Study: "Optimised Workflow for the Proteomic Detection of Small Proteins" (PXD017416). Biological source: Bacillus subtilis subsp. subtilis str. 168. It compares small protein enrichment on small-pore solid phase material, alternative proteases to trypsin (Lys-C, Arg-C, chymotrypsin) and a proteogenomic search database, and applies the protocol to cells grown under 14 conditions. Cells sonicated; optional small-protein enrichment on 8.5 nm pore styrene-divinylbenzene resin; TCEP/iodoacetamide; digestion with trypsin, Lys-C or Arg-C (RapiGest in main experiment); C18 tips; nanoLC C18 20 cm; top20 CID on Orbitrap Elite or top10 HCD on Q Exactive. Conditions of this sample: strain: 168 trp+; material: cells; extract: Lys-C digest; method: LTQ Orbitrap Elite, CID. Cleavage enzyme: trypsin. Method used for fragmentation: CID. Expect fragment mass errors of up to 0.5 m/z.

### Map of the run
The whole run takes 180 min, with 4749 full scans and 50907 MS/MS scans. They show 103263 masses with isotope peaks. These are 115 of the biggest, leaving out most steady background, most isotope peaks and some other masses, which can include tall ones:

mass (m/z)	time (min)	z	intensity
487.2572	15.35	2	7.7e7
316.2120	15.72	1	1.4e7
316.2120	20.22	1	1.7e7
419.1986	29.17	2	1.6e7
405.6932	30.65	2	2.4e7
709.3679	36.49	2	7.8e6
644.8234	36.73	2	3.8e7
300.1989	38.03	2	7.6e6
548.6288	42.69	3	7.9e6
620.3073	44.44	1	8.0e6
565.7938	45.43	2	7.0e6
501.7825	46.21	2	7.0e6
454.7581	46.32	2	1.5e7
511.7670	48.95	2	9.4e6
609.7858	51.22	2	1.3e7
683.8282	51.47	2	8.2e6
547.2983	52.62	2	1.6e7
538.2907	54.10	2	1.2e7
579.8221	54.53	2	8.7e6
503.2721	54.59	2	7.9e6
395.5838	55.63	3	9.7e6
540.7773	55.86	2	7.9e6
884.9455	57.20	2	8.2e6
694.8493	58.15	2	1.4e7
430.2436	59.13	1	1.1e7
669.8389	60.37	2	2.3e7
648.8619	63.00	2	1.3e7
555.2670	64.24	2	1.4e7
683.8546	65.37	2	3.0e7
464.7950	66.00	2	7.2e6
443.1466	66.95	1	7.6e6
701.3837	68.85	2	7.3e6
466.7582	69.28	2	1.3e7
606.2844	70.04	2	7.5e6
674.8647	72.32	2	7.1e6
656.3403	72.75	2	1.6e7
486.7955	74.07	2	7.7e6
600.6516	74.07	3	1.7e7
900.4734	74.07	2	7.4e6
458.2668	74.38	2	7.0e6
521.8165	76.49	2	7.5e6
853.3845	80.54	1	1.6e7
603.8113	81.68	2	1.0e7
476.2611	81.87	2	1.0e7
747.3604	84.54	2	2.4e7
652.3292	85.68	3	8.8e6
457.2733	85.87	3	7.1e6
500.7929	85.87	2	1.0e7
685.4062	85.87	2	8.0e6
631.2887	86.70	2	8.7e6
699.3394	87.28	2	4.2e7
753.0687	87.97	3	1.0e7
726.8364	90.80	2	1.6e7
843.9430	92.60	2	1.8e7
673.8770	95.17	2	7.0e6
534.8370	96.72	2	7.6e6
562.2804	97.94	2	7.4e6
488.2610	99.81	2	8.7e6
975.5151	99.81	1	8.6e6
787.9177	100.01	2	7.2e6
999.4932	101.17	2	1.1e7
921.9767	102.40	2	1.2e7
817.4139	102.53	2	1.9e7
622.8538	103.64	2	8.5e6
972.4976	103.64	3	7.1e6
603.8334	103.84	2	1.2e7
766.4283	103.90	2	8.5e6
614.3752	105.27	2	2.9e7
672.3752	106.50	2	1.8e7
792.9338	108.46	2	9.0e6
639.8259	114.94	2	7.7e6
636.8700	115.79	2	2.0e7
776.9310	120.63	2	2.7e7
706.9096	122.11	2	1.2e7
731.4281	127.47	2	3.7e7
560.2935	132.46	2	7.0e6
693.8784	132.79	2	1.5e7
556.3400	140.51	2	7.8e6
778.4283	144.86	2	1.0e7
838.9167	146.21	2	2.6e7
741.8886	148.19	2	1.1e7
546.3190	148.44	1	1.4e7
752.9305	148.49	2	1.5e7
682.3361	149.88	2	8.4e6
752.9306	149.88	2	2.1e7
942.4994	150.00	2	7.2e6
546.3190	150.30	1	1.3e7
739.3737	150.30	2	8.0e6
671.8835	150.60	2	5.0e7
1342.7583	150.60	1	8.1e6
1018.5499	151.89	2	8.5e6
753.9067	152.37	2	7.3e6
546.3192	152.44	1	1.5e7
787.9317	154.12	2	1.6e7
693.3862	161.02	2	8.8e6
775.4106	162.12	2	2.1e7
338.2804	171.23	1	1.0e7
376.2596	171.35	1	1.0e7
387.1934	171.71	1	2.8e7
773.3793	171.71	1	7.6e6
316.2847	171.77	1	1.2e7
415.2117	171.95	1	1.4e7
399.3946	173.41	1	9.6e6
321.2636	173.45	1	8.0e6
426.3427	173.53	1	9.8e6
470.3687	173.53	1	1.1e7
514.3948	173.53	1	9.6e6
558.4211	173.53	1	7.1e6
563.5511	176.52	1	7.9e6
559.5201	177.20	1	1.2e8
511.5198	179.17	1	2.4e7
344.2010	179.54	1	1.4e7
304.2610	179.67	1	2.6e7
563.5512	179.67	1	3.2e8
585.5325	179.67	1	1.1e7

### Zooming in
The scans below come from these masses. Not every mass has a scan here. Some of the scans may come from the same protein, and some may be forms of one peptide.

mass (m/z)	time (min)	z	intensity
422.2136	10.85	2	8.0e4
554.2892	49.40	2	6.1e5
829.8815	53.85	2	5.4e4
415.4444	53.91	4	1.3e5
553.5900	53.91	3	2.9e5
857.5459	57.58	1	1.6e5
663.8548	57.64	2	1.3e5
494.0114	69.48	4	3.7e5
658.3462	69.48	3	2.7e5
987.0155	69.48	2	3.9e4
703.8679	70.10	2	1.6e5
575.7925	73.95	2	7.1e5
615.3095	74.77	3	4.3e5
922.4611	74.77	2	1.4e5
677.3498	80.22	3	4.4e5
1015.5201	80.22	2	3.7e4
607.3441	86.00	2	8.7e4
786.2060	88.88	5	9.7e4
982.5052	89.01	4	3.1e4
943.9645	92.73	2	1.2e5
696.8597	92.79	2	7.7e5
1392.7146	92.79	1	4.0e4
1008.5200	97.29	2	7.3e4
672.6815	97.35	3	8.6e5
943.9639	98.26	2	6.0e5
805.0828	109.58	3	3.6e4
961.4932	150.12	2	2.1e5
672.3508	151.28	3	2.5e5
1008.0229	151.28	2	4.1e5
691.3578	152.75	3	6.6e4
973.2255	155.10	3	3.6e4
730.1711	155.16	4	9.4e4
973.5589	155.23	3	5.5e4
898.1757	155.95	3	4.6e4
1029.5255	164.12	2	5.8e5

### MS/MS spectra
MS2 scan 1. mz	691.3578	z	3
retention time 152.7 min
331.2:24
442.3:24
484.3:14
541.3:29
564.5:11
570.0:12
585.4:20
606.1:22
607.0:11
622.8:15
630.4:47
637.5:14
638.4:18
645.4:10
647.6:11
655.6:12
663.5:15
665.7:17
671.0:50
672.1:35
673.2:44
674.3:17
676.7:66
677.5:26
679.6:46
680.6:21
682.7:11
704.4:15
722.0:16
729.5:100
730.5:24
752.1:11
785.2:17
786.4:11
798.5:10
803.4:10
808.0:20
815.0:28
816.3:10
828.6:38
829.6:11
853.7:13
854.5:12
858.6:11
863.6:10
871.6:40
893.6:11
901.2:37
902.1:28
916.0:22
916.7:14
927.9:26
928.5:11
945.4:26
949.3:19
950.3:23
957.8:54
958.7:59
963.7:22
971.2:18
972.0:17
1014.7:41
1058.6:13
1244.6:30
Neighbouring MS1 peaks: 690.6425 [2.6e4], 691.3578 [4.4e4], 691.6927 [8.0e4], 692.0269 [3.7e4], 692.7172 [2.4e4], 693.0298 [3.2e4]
Proposed peptide: (cam)-AIEAVDEC(cam)LGEVVDAILAK
Conf.: 80%
Close rivals: none of these, probability 20%
Marked peaks: 331.2 -> y3, 442.3 -> b4, 541.3 -> b5, 564.5 -> y11++, 622.8 -> b11++, 630.4 -> y6, 663.5 -> b12-H2O++, 722.0 -> b13++, 729.5 -> y7, 730.5 -> y7 isotope, 815.0 -> b15++, 816.3 -> y15++, 828.6 -> y8, 829.6 -> y8 isotope, 871.6 -> b16++, 916.0 -> y17++, 945.4 -> b8, 963.7 -> b18++ or y18-H2O++, 1014.7 -> y10, 1058.6 -> b9, 1244.6 -> b11

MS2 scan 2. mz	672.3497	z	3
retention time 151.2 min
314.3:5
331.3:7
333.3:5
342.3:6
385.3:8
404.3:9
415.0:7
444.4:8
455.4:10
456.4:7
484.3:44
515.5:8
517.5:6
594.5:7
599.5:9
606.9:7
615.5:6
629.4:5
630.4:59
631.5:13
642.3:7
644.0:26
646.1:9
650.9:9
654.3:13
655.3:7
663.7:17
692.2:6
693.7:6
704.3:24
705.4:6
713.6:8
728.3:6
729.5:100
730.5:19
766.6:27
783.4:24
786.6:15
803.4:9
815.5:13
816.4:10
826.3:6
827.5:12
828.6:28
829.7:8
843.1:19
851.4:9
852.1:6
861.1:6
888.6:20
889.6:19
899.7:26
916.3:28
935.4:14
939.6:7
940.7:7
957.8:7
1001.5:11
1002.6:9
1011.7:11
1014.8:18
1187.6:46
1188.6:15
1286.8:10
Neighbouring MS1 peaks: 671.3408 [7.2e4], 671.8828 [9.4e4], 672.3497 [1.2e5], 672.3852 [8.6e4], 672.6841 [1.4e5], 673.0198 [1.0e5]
Proposed peptide: AIEAVDEC(cam)LGEVVDAILAK
Conf.: 99%
Close rivals: nothing close
Marked peaks: 331.3 -> y3, 385.3 -> b4, 415.0 -> y8++, 444.4 -> y4, 484.3 -> b5, 515.5 -> y5, 594.5 -> b11++, 599.5 -> b6, 630.4 -> y6, 631.5 -> y6 isotope, 644.0 -> b12++, 728.3 -> b7, 729.5 -> y7, 730.5 -> y7 isotope, 766.6 -> y14++, 786.6 -> b15++, 828.6 -> y8, 829.7 -> y8 isotope, 843.1 -> b16++, 851.4 -> y16++, 899.7 -> b17++, 916.3 -> y17++, 935.4 -> b18++, 939.6 -> y9-H2O, 957.8 -> y9, 1001.5 -> b9, 1014.8 -> y10, 1187.6 -> b11, 1188.6 -> b11 isotope, 1286.8 -> b12

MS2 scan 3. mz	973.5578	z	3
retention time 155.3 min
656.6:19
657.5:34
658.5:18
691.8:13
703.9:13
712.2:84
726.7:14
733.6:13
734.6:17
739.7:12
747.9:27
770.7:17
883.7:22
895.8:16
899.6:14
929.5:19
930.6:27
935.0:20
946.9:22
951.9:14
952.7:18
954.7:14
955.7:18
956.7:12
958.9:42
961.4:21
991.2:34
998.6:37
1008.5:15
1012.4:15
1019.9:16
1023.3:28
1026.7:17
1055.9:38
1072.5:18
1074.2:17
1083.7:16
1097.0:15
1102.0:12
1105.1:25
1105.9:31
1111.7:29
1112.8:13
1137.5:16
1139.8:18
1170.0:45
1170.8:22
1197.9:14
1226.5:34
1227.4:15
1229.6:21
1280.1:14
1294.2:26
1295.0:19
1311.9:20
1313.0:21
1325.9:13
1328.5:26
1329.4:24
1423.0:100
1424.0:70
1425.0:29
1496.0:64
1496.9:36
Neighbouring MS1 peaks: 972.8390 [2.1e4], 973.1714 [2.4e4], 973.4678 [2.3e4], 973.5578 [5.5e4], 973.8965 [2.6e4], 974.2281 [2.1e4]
Proposed peptide: EGITLREGGILGDLAPTLLDLLGVEKPK as its M+1 isotope
Conf.: 90%
Close rivals: nothing close
Marked peaks: 656.6 -> b13++, 657.5 -> y6, 658.5 -> y6 isotope, 712.2 -> y13++, 770.7 -> y7, 883.7 -> y8, 946.9 -> y18++, 998.6 -> y9, 1026.7 -> b10, 1111.7 -> y10, 1112.8 -> y10 isotope, 1139.8 -> b11, 1311.9 -> b13, 1325.9 -> y12, 1423.0 -> y13, 1424.0 -> y13 isotope, 1496.0 -> b15, 1496.9 -> b15 isotope

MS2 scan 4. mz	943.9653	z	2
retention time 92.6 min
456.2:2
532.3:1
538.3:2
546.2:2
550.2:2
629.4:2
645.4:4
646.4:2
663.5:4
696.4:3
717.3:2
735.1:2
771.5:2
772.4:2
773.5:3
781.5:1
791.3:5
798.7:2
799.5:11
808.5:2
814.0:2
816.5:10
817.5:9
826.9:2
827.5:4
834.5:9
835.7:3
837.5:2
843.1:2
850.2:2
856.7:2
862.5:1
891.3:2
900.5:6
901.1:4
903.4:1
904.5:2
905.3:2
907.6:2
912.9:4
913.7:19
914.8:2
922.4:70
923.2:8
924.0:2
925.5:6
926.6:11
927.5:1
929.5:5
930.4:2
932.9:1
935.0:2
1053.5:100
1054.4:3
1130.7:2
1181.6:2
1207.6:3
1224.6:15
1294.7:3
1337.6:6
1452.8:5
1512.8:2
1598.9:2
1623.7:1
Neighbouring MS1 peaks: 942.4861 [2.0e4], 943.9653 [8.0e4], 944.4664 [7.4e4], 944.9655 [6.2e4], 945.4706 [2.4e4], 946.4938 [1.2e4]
Proposed peptide: VATYDLK(carb)PEMSAYEVK
Conf.: 90%
Close rivals: nothing close
Marked peaks: 538.3 -> y4, 550.2 -> b5, 645.4 -> b6-H2O, 646.4 -> b6-H2O isotope, 663.5 -> b6, 696.4 -> y6, 799.5 -> y13-H2O++, 816.5 -> b7-H2O, 827.5 -> y7, 834.5 -> b7, 1053.5 -> y9, 1054.4 -> y9 isotope, 1207.6 -> y10-NH3, 1224.6 -> y10, 1337.6 -> y11, 1452.8 -> y12, 1512.8 -> b13

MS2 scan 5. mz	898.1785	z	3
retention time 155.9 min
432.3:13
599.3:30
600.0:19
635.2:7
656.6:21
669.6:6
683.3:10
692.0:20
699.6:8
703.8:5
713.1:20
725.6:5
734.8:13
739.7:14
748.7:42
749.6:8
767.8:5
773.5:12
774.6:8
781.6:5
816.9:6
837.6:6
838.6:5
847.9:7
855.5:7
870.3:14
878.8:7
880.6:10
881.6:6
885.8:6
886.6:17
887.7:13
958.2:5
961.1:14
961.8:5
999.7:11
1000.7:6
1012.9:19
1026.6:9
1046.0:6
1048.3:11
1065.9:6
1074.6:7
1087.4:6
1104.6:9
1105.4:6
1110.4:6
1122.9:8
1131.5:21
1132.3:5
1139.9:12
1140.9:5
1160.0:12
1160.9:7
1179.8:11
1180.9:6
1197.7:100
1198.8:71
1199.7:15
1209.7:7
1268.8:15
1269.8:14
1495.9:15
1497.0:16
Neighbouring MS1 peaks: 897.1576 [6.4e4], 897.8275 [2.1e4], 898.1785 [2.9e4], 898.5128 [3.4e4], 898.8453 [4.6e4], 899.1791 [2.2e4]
Proposed peptide: EGITLREGGILGDLAPTLLDLLGVEK
Conf.: 90%
Close rivals: nothing close
Marked peaks: 432.3 -> y4, 599.3 -> b12++ or y11++, 635.2 -> y12++, 656.6 -> b13++, 713.1 -> b14++, 739.7 -> b15-H2O++, 748.7 -> b15++, 773.5 -> y7, 886.6 -> y8, 999.7 -> y9, 1000.7 -> y9 isotope, 1026.6 -> b10, 1074.6 -> b21++, 1131.5 -> b22++, 1160.0 -> b23++, 1179.8 -> y11-H2O, 1180.9 -> y11-H2O isotope, 1197.7 -> y11, 1198.8 -> y11 isotope, 1268.8 -> y12, 1269.8 -> y12 isotope, 1495.9 -> b15, 1497.0 -> y14

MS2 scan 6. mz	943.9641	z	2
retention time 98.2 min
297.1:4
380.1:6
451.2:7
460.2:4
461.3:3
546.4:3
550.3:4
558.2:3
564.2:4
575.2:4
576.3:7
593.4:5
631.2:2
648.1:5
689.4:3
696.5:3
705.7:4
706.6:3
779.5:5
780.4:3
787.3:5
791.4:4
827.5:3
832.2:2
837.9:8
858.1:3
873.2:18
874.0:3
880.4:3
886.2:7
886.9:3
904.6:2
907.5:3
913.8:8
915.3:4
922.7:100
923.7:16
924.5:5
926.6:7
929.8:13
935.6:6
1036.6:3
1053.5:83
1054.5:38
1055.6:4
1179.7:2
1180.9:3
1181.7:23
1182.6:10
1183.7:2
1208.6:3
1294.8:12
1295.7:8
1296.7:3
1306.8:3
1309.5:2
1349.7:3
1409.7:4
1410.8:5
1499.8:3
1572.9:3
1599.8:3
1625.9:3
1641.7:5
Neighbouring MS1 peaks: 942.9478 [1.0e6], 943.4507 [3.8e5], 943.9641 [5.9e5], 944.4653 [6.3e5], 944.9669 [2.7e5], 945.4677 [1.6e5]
Same precursor as scan 4, but 6 min later. A modification may sit on another residue here, which would move the fragments between the two sites. The peaks in common include that scan's y6, y7 and y9.
Proposed peptide: (carb)-VATYDLKPEMSAYEVK
Conf.: 80%
Close rivals: none of these, probability 20%
Marked peaks: 297.1 -> b3-H2O, 460.2 -> b4-H2O, 575.2 -> b5-H2O, 593.4 -> b5, 648.1 -> y11++, 696.5 -> y6, 827.5 -> y7, 837.9 -> y14++, 873.2 -> y15++, 913.8 -> b8-H2O, 1036.6 -> y9-NH3, 1053.5 -> y9, 1054.5 -> y9 isotope, 1181.7 -> y10, 1182.6 -> y10 isotope, 1294.8 -> y11, 1295.7 -> y11 isotope, 1349.7 -> b12, 1409.7 -> y12, 1410.8 -> y12 isotope, 1572.9 -> y13, 1641.7 -> b14

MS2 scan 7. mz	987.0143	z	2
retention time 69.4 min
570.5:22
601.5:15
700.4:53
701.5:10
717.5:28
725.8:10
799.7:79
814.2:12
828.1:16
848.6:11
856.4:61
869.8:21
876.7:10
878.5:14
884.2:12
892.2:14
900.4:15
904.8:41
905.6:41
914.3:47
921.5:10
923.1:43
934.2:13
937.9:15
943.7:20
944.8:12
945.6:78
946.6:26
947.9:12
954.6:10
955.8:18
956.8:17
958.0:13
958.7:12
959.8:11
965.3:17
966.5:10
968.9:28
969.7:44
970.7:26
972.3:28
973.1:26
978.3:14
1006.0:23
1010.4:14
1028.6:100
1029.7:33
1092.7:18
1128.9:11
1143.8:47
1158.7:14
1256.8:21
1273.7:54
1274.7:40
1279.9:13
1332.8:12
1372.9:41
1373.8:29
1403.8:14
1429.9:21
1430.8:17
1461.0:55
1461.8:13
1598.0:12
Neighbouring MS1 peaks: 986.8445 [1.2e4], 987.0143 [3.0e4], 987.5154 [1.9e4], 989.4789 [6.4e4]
Proposed peptide: VYIHGFLDGRDVGPQTAK
Conf.: 99%
Close rivals: nothing close
Marked peaks: 570.5 -> b5, 601.5 -> y6, 700.4 -> y7, 701.5 -> y7 isotope, 717.5 -> b6, 799.7 -> y15++, 856.4 -> y16++, 914.3 -> b17++, 937.9 -> y17++, 945.6 -> b8, 946.6 -> b8 isotope, 954.6 -> y9-NH3, 978.3 -> p-H2O++, 1028.6 -> y10, 1029.7 -> y10 isotope, 1143.8 -> y11, 1158.7 -> b10, 1256.8 -> y12 or b11-NH3, 1273.7 -> b11, 1274.7 -> b11 isotope, 1372.9 -> b12, 1373.8 -> b12 isotope, 1403.8 -> y13, 1429.9 -> b13, 1430.8 -> b13 isotope, 1461.0 -> y14, 1461.8 -> y14 isotope, 1598.0 -> y15

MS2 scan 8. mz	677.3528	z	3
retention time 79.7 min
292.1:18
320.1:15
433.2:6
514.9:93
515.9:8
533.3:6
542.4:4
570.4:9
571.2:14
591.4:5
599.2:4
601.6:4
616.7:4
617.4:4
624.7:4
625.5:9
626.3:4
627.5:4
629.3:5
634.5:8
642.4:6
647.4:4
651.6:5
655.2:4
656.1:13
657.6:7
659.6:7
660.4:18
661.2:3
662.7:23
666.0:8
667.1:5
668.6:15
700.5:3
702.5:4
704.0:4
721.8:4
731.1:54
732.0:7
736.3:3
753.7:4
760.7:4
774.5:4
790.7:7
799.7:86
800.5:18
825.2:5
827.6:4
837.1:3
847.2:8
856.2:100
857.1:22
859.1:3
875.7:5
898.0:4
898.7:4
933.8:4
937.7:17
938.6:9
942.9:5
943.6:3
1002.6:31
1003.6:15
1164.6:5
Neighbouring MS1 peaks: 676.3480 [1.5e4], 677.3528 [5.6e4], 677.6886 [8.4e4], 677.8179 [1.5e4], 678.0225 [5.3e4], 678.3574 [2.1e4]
Compared with scan 7, the neutral mass is about 57.02 Da heavier. Recurring here: that scan's y6, y7, y15++, y16++ and y17++. Moved by the same mass: scan 7's b5 to 627.5, b6 to 774.5, b8 to 1002.6.
Proposed peptide: (cam)-VYIHGFLDGRDVGPQTAK
Conf.: 90%
Close rivals: nothing close
Marked peaks: 292.1 -> a2, 320.1 -> b2, 433.2 -> b3, 514.9 -> y10++, 570.4 -> b4, 571.2 -> y16+++, 601.6 -> y6, 625.5 -> y17+++, 627.5 -> b5, 666.0 -> b11++, 700.5 -> y7, 702.5 -> y13++, 731.1 -> y14++, 774.5 -> b6, 799.7 -> y15++, 856.2 -> y16++, 937.7 -> y17++, 1002.6 -> b8, 1003.6 -> b8 isotope

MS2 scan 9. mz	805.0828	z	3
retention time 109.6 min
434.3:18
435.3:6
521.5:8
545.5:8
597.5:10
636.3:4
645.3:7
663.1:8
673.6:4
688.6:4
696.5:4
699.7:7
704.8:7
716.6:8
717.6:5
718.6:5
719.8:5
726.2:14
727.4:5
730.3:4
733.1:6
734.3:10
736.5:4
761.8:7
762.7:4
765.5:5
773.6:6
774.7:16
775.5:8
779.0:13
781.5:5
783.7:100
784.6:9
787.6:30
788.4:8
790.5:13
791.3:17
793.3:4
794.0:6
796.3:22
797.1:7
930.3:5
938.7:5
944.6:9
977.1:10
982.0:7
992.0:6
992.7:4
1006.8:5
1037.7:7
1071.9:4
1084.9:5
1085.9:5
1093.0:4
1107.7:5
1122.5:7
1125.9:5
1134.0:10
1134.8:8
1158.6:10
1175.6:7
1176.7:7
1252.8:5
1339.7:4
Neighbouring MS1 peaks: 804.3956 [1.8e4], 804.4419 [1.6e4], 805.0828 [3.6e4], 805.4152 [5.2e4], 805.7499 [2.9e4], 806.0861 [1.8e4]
Proposed peptide: VATYDLKPEMSAYEVK(carb)DALVK
Conf.: 75%
Close rivals: none of these, probability 25%
Marked peaks: 545.5 -> y5, 716.6 -> y6, 944.6 -> y8, 992.7 -> b17++, 1107.7 -> y9, 1134.0 -> b20++

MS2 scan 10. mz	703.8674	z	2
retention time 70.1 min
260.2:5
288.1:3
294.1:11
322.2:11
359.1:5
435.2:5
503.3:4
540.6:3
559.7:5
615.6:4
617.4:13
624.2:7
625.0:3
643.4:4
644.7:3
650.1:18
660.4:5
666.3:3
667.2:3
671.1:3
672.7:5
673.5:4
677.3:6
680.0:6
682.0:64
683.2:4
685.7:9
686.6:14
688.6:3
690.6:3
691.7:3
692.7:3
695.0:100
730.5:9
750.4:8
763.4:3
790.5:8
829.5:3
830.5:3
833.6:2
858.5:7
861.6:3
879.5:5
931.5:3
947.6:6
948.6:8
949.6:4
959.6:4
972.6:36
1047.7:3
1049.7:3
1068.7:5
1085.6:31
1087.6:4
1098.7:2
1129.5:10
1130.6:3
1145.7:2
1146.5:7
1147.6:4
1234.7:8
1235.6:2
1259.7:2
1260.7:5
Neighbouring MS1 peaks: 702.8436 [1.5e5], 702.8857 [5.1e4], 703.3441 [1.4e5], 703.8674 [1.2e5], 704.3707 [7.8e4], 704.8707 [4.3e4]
Proposed peptide: (cam)-TYINQLNDQIK
Conf.: 80%
Close rivals: none of these, probability 20%
Marked peaks: 260.2 -> y2, 294.1 -> a2, 322.2 -> b2, 435.2 -> b3, 503.3 -> y4, 617.4 -> y5, 660.4 -> b5-NH3, 677.3 -> b5, 695.0 -> p-H2O++, 730.5 -> y6, 790.5 -> b6, 858.5 -> y7, 972.6 -> y8, 1068.7 -> y9-NH3, 1085.6 -> y9, 1129.5 -> b9-H2O, 1147.6 -> b9, 1260.7 -> b10

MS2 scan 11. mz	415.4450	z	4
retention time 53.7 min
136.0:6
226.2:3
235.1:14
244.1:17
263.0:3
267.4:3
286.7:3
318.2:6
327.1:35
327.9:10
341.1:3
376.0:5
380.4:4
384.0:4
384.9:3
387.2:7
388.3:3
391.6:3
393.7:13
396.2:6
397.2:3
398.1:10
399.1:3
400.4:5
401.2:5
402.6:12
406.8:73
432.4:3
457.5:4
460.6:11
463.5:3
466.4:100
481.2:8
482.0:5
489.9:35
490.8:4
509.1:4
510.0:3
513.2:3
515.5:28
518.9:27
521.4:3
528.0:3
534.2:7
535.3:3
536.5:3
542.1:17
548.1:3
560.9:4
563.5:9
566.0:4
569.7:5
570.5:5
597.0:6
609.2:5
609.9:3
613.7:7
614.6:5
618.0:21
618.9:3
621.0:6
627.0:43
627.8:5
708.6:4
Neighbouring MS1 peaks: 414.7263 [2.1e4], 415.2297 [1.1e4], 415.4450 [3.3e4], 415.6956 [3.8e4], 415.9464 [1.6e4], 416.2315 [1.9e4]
Proposed peptide: DFRDFDRGENYPK
Conf.: 99%
Close rivals: nothing close
Marked peaks: 136.0 -> Y immonium, 235.1 -> a2, 244.1 -> y2, 263.0 -> b2, 327.1 -> y8+++, 466.4 -> y11+++, 481.2 -> y8-NH3++ or y8-H2O++, 489.9 -> y8++, 515.5 -> y12+++, 521.4 -> y4, 534.2 -> b4, 535.3 -> b4 isotope, 563.5 -> y9++, 618.0 -> b10-H2O++, 627.0 -> b10++

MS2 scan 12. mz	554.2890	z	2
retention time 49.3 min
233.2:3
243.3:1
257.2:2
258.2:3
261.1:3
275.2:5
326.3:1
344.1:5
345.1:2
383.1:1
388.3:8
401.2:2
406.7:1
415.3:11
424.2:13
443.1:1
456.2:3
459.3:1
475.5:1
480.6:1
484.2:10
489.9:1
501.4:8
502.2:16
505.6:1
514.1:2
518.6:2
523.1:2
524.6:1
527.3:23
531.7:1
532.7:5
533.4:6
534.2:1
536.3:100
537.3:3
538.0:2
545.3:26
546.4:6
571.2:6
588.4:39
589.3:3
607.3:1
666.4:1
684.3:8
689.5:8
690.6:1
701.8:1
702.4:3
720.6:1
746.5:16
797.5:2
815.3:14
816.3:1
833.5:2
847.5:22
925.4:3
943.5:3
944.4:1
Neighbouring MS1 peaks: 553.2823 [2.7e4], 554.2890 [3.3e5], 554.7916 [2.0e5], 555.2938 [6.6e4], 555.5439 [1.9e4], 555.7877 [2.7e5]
Proposed peptide: EMTGTSLIQK
Conf.: 99%
Close rivals: nothing close
Marked peaks: 233.2 -> a2, 257.2 -> y2-H2O, 258.2 -> y2-NH3, 261.1 -> b2, 275.2 -> y2, 344.1 -> b3-H2O, 388.3 -> y3, 401.2 -> b4-H2O, 415.3 -> y8-H2O++, 424.2 -> y8++, 501.4 -> y4, 502.2 -> b5-H2O, 545.3 -> p-H2O++, 588.4 -> y5, 689.5 -> y6, 690.6 -> y6 isotope, 702.4 -> b7-H2O, 746.5 -> y7, 815.3 -> b8-H2O, 816.3 -> b8-H2O isotope, 847.5 -> y8, 943.5 -> b9-H2O

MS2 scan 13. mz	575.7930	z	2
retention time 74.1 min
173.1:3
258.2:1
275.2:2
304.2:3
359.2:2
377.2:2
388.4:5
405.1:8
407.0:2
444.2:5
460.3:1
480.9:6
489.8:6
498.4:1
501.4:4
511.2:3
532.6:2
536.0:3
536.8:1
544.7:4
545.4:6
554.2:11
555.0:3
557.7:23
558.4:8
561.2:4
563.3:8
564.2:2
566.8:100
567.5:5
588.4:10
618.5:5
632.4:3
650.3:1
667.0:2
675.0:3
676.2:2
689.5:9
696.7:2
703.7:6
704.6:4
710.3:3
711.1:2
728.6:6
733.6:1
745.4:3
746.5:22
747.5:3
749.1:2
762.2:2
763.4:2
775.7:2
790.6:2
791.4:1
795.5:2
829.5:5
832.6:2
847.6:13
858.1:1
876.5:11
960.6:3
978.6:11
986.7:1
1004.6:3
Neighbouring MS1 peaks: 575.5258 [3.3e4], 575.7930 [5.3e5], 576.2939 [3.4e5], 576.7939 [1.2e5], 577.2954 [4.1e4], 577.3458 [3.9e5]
Against scan 12, this peptide measures about 43.01 Da heavier. Recurring here: scan 12's y3, y4, y5, y6, y7 and y8. Moved by the same mass: that scan's b2 to 304.2.
Proposed peptide: (carb)-EMTGTSLIQK
Conf.: 90%
Close rivals: nothing close
Marked peaks: 173.1 -> b1, 304.2 -> b2, 388.4 -> y3, 405.1 -> b3, 444.2 -> b4-H2O, 489.8 -> y9++, 501.4 -> y4, 545.4 -> b5-H2O, 563.3 -> b5, 564.2 -> b5 isotope, 566.8 -> p-H2O++, 588.4 -> y5, 632.4 -> b6-H2O, 650.3 -> b6, 689.5 -> y6, 728.6 -> y7-H2O, 745.4 -> b7-H2O, 746.5 -> y7, 747.5 -> y7 isotope, 763.4 -> b7, 829.5 -> y8-H2O, 847.6 -> y8, 876.5 -> b8, 960.6 -> y9-H2O, 978.6 -> y9, 1004.6 -> b9

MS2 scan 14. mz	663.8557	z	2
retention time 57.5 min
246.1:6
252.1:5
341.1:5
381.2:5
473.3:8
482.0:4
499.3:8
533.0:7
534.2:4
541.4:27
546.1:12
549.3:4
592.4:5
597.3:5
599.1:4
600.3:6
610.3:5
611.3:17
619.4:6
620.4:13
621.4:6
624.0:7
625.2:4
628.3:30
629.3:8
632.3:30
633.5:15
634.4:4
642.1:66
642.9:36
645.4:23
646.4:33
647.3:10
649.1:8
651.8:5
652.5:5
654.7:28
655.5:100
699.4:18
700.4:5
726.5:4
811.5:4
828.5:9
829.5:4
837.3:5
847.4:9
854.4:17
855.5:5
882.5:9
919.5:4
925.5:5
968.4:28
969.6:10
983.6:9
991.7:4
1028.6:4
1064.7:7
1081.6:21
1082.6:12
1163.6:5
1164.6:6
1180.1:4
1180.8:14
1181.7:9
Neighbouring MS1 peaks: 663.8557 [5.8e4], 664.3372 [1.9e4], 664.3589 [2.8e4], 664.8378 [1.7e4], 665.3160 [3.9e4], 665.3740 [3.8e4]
Proposed peptide: (carb)-GRLEEPENIVK
Conf.: 75%
Close rivals: none of these, probability 25%
Marked peaks: 246.1 -> y2, 473.3 -> y4, 499.3 -> b4, 541.4 -> b9++, 600.3 -> a5, 610.3 -> b5-H2O, 611.3 -> b5-NH3, 628.3 -> b5, 629.3 -> b5 isotope, 654.7 -> p-H2O++, 699.4 -> y6, 700.4 -> y6 isotope, 811.5 -> y7-NH3, 828.5 -> y7, 829.5 -> y7 isotope, 854.4 -> b7, 855.5 -> b7 isotope, 968.4 -> b8, 969.6 -> b8 isotope, 1064.7 -> b9-NH3, 1081.6 -> b9, 1082.6 -> b9 isotope, 1163.6 -> b10-NH3

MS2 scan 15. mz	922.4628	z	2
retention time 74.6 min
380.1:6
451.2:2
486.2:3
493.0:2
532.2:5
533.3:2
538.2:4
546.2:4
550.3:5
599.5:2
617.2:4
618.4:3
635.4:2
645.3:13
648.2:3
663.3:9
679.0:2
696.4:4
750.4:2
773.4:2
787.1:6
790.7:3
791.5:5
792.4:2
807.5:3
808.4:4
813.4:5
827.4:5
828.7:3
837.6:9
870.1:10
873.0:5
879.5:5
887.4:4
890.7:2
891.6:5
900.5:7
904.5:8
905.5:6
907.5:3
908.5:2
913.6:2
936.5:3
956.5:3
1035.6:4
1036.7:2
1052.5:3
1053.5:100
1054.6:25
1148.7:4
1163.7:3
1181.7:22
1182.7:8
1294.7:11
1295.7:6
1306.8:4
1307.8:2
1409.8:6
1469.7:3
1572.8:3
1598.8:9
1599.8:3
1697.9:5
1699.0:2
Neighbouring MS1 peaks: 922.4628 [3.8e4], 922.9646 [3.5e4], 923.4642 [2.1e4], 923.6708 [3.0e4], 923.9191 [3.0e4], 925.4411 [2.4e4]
Compared with scan 4, the neutral mass is about 43.00 Da lighter. The peaks in common include scan 4's b5, b6, y4, y6, y7 and y9. Shifted by that mass: that scan's b7 to 791.5, b13 to 1469.7, y10 to 1181.7, y11 to 1294.7, y12 to 1409.8.
Proposed peptide: VATYDLKPEMSAYEVK
Conf.: 99%
Close rivals: nothing close
Marked peaks: 532.2 -> b5-H2O, 533.3 -> b5-H2O isotope, 538.2 -> y4, 550.3 -> b5, 635.4 -> a6, 663.3 -> b6, 696.4 -> y6, 773.4 -> b7-H2O, 787.1 -> y13++, 791.5 -> b7, 792.4 -> b7 isotope, 827.4 -> y7, 837.6 -> y14++, 873.0 -> y15++, 956.5 -> y8, 1035.6 -> y9-H2O, 1036.7 -> y9-H2O isotope, 1053.5 -> y9, 1054.6 -> y9 isotope, 1148.7 -> b10, 1163.7 -> y10-H2O, 1181.7 -> y10, 1182.7 -> y10 isotope, 1294.7 -> y11, 1295.7 -> y11 isotope, 1306.8 -> b12, 1307.8 -> b12 isotope, 1409.8 -> y12, 1469.7 -> b13, 1572.8 -> y13, 1598.8 -> b14, 1599.8 -> b14 isotope, 1697.9 -> b15, 1699.0 -> b15 isotope

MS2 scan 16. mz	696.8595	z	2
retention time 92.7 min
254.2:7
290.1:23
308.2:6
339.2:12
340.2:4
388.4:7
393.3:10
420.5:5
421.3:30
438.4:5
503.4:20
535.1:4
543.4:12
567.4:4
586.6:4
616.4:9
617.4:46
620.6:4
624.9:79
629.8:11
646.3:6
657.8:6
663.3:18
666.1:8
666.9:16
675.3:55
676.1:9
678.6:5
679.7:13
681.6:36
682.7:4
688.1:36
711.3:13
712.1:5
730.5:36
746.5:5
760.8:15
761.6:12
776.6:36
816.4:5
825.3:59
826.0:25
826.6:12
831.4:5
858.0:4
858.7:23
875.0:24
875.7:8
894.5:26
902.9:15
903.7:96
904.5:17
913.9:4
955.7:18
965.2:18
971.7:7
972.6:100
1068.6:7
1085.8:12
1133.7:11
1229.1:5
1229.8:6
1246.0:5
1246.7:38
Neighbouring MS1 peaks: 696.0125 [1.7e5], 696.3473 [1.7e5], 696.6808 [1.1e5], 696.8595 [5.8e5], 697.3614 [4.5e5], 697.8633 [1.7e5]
Proposed peptide: (carb)-TYINQLNDQIK
Conf.: 85%
Close rivals: none of these, probability 15%
Marked peaks: 290.1 -> b2-H2O, 308.2 -> b2, 388.4 -> y3, 393.3 -> a3, 421.3 -> b3, 503.4 -> y4, 543.4 -> y9++, 617.4 -> y5, 624.9 -> y10++, 646.3 -> b5-NH3, 663.3 -> b5, 688.1 -> p-H2O++, 730.5 -> y6, 776.6 -> b6, 858.7 -> y7, 972.6 -> y8, 1068.6 -> y9-NH3, 1085.8 -> y9, 1133.7 -> b9, 1229.8 -> b10-NH3, 1246.7 -> b10

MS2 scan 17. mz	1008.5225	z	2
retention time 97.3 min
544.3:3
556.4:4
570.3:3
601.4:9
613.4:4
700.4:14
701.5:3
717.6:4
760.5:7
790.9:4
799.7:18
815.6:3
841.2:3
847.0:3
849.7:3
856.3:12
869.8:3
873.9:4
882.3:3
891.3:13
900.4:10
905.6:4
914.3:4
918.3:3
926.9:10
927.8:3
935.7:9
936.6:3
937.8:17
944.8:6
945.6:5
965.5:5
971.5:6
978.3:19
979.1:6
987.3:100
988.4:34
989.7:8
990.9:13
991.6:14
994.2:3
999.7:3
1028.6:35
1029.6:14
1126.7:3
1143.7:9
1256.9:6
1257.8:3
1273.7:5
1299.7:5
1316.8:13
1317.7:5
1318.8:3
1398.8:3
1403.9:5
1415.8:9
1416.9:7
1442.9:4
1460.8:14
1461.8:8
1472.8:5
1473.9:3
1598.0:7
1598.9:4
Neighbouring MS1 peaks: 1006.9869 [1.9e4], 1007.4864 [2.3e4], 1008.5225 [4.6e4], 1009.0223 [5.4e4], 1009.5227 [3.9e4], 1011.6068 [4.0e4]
Compared with scan 8, this peptide measures about 14.01 Da lighter. The peaks in common include scan 8's y6, y7, y15++, y16++ and y17++. Shifted by that mass: scan 8's b4 to 556.4, b5 to 613.4, b6 to 760.5.
Proposed peptide: (carb)-VYIHGFLDGRDVGPQTAK
Conf.: 90%
Close rivals: nothing close
Marked peaks: 544.3 -> y5, 556.4 -> b4, 601.4 -> y6, 613.4 -> b5, 700.4 -> y7, 701.5 -> y7 isotope, 760.5 -> b6, 799.7 -> y15++, 815.6 -> y8, 856.3 -> y16++, 935.7 -> b17++, 937.8 -> y17++, 999.7 -> p-H2O++, 1028.6 -> y10, 1029.6 -> y10 isotope, 1126.7 -> y11-NH3, 1143.7 -> y11, 1256.9 -> y12, 1257.8 -> y12 isotope, 1299.7 -> b11-NH3, 1316.8 -> b11, 1317.7 -> b11 isotope, 1398.8 -> b12-NH3, 1403.9 -> y13, 1415.8 -> b12, 1416.9 -> b12 isotope, 1442.9 -> y14-H2O, 1460.8 -> y14, 1461.8 -> y14 isotope, 1472.8 -> b13, 1473.9 -> b13 isotope, 1598.0 -> y15, 1598.9 -> y15 isotope

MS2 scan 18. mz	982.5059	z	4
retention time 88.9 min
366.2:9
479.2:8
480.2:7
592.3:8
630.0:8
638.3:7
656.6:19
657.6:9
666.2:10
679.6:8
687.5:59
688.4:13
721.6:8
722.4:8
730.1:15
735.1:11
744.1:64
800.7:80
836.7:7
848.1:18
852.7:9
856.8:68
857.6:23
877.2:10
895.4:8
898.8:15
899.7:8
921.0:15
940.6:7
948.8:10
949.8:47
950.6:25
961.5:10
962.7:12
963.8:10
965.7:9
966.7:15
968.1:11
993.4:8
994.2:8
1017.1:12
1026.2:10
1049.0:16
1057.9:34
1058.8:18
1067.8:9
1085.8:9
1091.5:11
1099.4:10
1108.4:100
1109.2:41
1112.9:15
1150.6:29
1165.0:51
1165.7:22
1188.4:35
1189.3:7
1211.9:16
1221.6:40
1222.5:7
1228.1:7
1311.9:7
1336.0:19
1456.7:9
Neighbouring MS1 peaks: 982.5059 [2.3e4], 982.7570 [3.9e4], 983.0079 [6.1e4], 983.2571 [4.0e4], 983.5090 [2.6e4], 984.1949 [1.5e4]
Proposed peptide: (carb)-GGHAIITADHGNADILITESGEPHTAHTTNPVPVIVTK
Conf.: 75%
Close rivals: none of these, probability 25%
Marked peaks: 366.2 -> b4, 479.2 -> b5, 592.3 -> b6, 630.0 -> b13++, 638.3 -> y6-H2O, 656.6 -> y6 or y19-H2O+++, 687.5 -> b14++, 744.1 -> b15++, 800.7 -> b16++, 852.7 -> y8, 856.8 -> y16++ or b17++, 921.0 -> y17++, 949.8 -> y18++, 966.7 -> y9, 993.4 -> y19++, 1017.1 -> y29+++, 1026.2 -> b30+++, 1057.9 -> y20++, 1067.8 -> y10, 1091.5 -> b32+++, 1108.4 -> y21++, 1112.9 -> y32+++, 1150.6 -> y11-H2O or y33+++, 1165.0 -> y22++, 1188.4 -> y34+++ or b35-H2O+++, 1221.6 -> y23++, 1311.9 -> b26++, 1456.7 -> y28++

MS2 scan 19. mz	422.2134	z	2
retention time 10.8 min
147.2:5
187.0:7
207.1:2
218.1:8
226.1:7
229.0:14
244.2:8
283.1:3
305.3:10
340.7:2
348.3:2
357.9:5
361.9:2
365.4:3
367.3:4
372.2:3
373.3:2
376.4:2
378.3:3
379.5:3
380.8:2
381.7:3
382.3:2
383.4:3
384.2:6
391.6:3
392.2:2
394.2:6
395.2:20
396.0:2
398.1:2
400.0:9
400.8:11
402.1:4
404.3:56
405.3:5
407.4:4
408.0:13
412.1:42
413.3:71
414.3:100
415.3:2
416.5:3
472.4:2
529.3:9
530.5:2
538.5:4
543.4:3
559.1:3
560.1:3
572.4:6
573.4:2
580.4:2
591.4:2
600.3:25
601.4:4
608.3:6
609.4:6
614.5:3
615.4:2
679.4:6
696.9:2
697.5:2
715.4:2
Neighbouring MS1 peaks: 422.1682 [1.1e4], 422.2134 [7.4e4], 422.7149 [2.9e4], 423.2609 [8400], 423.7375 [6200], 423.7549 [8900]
Proposed peptide: ENGEPVAK
Conf.: 90%
Close rivals: nothing close
Marked peaks: 147.2 -> y1, 218.1 -> y2, 226.1 -> b2-H2O, 244.2 -> b2, 283.1 -> b3-H2O, 412.1 -> b4-H2O, 413.3 -> p-H2O++, 414.3 -> y4, 415.3 -> y4 isotope, 543.4 -> y5, 600.3 -> y6, 601.4 -> y6 isotope, 608.3 -> b6-H2O

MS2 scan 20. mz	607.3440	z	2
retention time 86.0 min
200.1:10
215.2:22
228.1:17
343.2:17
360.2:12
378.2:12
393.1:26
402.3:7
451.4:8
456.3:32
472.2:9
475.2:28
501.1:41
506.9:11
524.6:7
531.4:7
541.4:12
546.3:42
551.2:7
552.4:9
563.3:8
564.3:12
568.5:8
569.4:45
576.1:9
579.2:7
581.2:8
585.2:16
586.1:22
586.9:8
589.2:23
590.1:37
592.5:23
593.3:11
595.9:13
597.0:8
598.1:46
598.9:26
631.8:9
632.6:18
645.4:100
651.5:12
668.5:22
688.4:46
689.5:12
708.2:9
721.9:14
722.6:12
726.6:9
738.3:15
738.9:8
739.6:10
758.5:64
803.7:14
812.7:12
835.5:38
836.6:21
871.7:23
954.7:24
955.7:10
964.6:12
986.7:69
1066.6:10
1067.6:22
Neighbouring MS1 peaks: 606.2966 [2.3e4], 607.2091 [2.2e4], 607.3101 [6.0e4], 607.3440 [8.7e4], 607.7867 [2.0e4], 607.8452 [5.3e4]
Proposed peptide: NLDLIVANDVK
Conf.: 99%
Close rivals: nothing close
Marked peaks: 200.1 -> a2, 228.1 -> b2, 343.2 -> b3, 456.3 -> b4, 475.2 -> y4, 546.3 -> y5, 552.4 -> b5-NH3, 569.4 -> b5, 598.1 -> p-H2O++, 645.4 -> y6, 651.5 -> b6-NH3, 668.5 -> b6, 739.6 -> b7, 758.5 -> y7, 835.5 -> b8-H2O, 836.6 -> b8-H2O isotope, 871.7 -> y8, 986.7 -> y9, 1067.6 -> b10

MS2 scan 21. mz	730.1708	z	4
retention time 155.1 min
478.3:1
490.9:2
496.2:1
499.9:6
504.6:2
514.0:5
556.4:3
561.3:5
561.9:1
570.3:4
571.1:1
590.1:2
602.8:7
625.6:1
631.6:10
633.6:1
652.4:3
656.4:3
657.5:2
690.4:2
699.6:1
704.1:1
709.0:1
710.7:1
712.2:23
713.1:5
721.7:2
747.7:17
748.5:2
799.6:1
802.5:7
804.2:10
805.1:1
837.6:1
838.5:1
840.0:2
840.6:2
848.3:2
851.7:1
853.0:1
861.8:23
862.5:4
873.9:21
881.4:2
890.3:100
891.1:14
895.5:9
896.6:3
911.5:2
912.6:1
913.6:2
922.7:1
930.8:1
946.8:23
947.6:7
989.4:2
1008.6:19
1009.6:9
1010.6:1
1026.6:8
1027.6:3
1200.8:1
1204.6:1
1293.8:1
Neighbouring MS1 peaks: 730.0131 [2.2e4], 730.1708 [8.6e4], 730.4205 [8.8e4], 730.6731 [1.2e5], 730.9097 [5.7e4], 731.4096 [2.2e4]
Against scan 5, the neutral mass is about 225.14 Da heavier. The peaks in common include scan 5's b10 and b13++. Moved by the same mass, divided by the ion's charge: scan 5's y12++ to 747.7 (y14++ here).
Proposed peptide: EGITLREGGILGDLAPTLLDLLGVEKPK
Conf.: 99%
Close rivals: nothing close
Marked peaks: 499.9 -> y9++, 514.0 -> b10++, 556.4 -> y10++, 570.3 -> b11++, 631.6 -> y18+++, 652.4 -> b6-H2O, 656.4 -> b13++, 712.2 -> y13++, 747.7 -> y14++, 804.2 -> y15++, 861.8 -> y16++, 873.9 -> y25+++, 890.3 -> y17++, 913.6 -> b9, 946.8 -> y18++, 1008.6 -> b10-H2O, 1009.6 -> b10-H2O isotope, 1026.6 -> b10, 1027.6 -> b10 isotope

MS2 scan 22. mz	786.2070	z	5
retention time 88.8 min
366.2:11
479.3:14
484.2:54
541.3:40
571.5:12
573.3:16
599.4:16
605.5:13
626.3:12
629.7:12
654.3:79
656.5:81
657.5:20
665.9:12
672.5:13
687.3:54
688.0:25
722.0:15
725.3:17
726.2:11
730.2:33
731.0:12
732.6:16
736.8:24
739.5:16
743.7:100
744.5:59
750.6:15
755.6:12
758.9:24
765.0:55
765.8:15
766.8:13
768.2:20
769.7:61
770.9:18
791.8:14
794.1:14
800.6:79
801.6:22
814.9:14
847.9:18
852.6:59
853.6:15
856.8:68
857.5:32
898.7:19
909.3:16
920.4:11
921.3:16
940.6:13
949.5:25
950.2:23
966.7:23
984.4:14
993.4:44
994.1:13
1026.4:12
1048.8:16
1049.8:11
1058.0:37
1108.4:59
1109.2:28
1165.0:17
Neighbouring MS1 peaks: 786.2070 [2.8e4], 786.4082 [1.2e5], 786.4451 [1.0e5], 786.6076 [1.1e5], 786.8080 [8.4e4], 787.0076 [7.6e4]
Proposed peptide: (carb)-GGHAIITADHGNADILITESGEPHTAHTTNPVPVIVTK
Conf.: 35%
Close rivals: none of these, probability 65%
Marked peaks: 366.2 -> b4, 479.3 -> b5, 656.5 -> y6, 657.5 -> y6 isotope, 687.3 -> b14++, 755.6 -> y7, 800.6 -> b16++, 852.6 -> y8, 853.6 -> y8 isotope, 856.8 -> y16++ or b17++, 921.3 -> y17++, 966.7 -> y9, 993.4 -> y19++, 1058.0 -> y20++, 1108.4 -> y21++, 1165.0 -> y22++

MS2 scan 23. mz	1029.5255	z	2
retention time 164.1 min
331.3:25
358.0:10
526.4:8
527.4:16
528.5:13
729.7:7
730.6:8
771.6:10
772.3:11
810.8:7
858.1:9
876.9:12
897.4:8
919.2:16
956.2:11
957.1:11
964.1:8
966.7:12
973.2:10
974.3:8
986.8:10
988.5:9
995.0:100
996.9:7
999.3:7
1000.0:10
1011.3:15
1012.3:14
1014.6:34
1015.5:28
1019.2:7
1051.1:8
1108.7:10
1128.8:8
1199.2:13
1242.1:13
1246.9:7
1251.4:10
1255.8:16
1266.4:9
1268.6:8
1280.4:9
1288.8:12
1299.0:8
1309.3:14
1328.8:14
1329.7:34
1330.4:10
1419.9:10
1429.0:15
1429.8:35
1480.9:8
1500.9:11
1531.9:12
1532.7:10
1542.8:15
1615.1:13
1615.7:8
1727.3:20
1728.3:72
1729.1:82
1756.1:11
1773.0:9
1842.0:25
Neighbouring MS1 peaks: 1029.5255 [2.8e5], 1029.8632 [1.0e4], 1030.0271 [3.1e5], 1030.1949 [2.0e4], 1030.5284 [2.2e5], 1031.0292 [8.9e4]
Proposed peptide: (carb)-AIEAVDEC(cam)LGEVVDAILAK
Conf.: 40%
Close rivals: none of these, probability 60%
Marked peaks: 331.3 -> y3, 527.4 -> b5, 729.7 -> y7, 771.6 -> b7, 810.8 -> y8-H2O, 996.9 -> y10-H2O, 1014.6 -> y10, 1015.5 -> y10 isotope, 1329.7 -> b12, 1429.0 -> b13, 1531.9 -> y14, 1532.7 -> y14 isotope, 1615.1 -> b15, 1728.3 -> b16

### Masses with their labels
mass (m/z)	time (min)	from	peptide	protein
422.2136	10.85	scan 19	ENGEPVAK	gpmI
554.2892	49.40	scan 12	EMTGTSLIQK	gpmI
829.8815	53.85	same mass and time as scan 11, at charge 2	DFRDFDRGENYPK	gpmI
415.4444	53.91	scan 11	DFRDFDRGENYPK	gpmI
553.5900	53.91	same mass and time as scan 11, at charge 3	DFRDFDRGENYPK	gpmI
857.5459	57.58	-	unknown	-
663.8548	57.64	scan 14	(carb)-GRLEEPENIVK (uncertain)	coaBC, if the peptide is right
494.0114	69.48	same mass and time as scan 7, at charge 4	VYIHGFLDGRDVGPQTAK	gpmI
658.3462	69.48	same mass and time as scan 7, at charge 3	VYIHGFLDGRDVGPQTAK	gpmI
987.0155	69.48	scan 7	VYIHGFLDGRDVGPQTAK	gpmI
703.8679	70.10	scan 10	(cam)-TYINQLNDQIK (uncertain)	gpmI, if the peptide is right
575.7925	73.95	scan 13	(carb)-EMTGTSLIQK	gpmI
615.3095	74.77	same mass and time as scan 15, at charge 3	VATYDLKPEMSAYEVK	gpmI
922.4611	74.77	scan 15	VATYDLKPEMSAYEVK	gpmI
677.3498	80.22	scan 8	(cam)-VYIHGFLDGRDVGPQTAK	gpmI
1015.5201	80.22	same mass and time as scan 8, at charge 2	(cam)-VYIHGFLDGRDVGPQTAK	gpmI
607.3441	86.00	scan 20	NLDLIVANDVK	coaBC
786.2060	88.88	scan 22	(carb)-GGHAIITADHGNADILITESGEPHTAHTTNPVPVIVTK (only a guess)	gpmI, if the peptide is right
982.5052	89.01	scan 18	(carb)-GGHAIITADHGNADILITESGEPHTAHTTNPVPVIVTK (uncertain)	gpmI, if the peptide is right
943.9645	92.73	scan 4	VATYDLK(carb)PEMSAYEVK	gpmI
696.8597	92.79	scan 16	(carb)-TYINQLNDQIK	gpmI
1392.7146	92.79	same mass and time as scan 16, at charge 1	(carb)-TYINQLNDQIK	gpmI
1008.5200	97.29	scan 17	(carb)-VYIHGFLDGRDVGPQTAK	gpmI
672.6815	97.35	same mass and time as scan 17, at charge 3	(carb)-VYIHGFLDGRDVGPQTAK	gpmI
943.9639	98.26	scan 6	(carb)-VATYDLKPEMSAYEVK (uncertain)	gpmI, if the peptide is right
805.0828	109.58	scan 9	VATYDLKPEMSAYEVK(carb)DALVK (uncertain)	gpmI, if the peptide is right
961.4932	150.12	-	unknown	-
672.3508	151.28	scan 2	AIEAVDEC(cam)LGEVVDAILAK	gpmI
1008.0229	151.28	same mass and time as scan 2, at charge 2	AIEAVDEC(cam)LGEVVDAILAK	gpmI
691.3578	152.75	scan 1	(cam)-AIEAVDEC(cam)LGEVVDAILAK (uncertain)	gpmI, if the peptide is right
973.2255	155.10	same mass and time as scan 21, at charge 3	EGITLREGGILGDLAPTLLDLLGVEKPK	gpmI
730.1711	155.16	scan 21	EGITLREGGILGDLAPTLLDLLGVEKPK	gpmI
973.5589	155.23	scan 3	EGITLREGGILGDLAPTLLDLLGVEKPK as its M+1 isotope	gpmI
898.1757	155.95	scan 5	EGITLREGGILGDLAPTLLDLLGVEK	gpmI
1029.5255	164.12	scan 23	(carb)-AIEAVDEC(cam)LGEVVDAILAK (only a guess)	gpmI, if the peptide is right

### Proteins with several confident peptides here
- Scans 2, 3, 4, 5, 7, 8, 11, 12, 13, 15, 16, 17, 19 and 21: 9 peptides of 2,3-bisphosphoglycerate-independent phosphoglycerate mutase (gpmI, P39773). These scans cover residues 144-172, 241-248, 276-288, 365-380, 417-435 and 474-511 of its 511 residues. Scans 1, 6, 9, 10, 18, 22 and 23 may belong here too.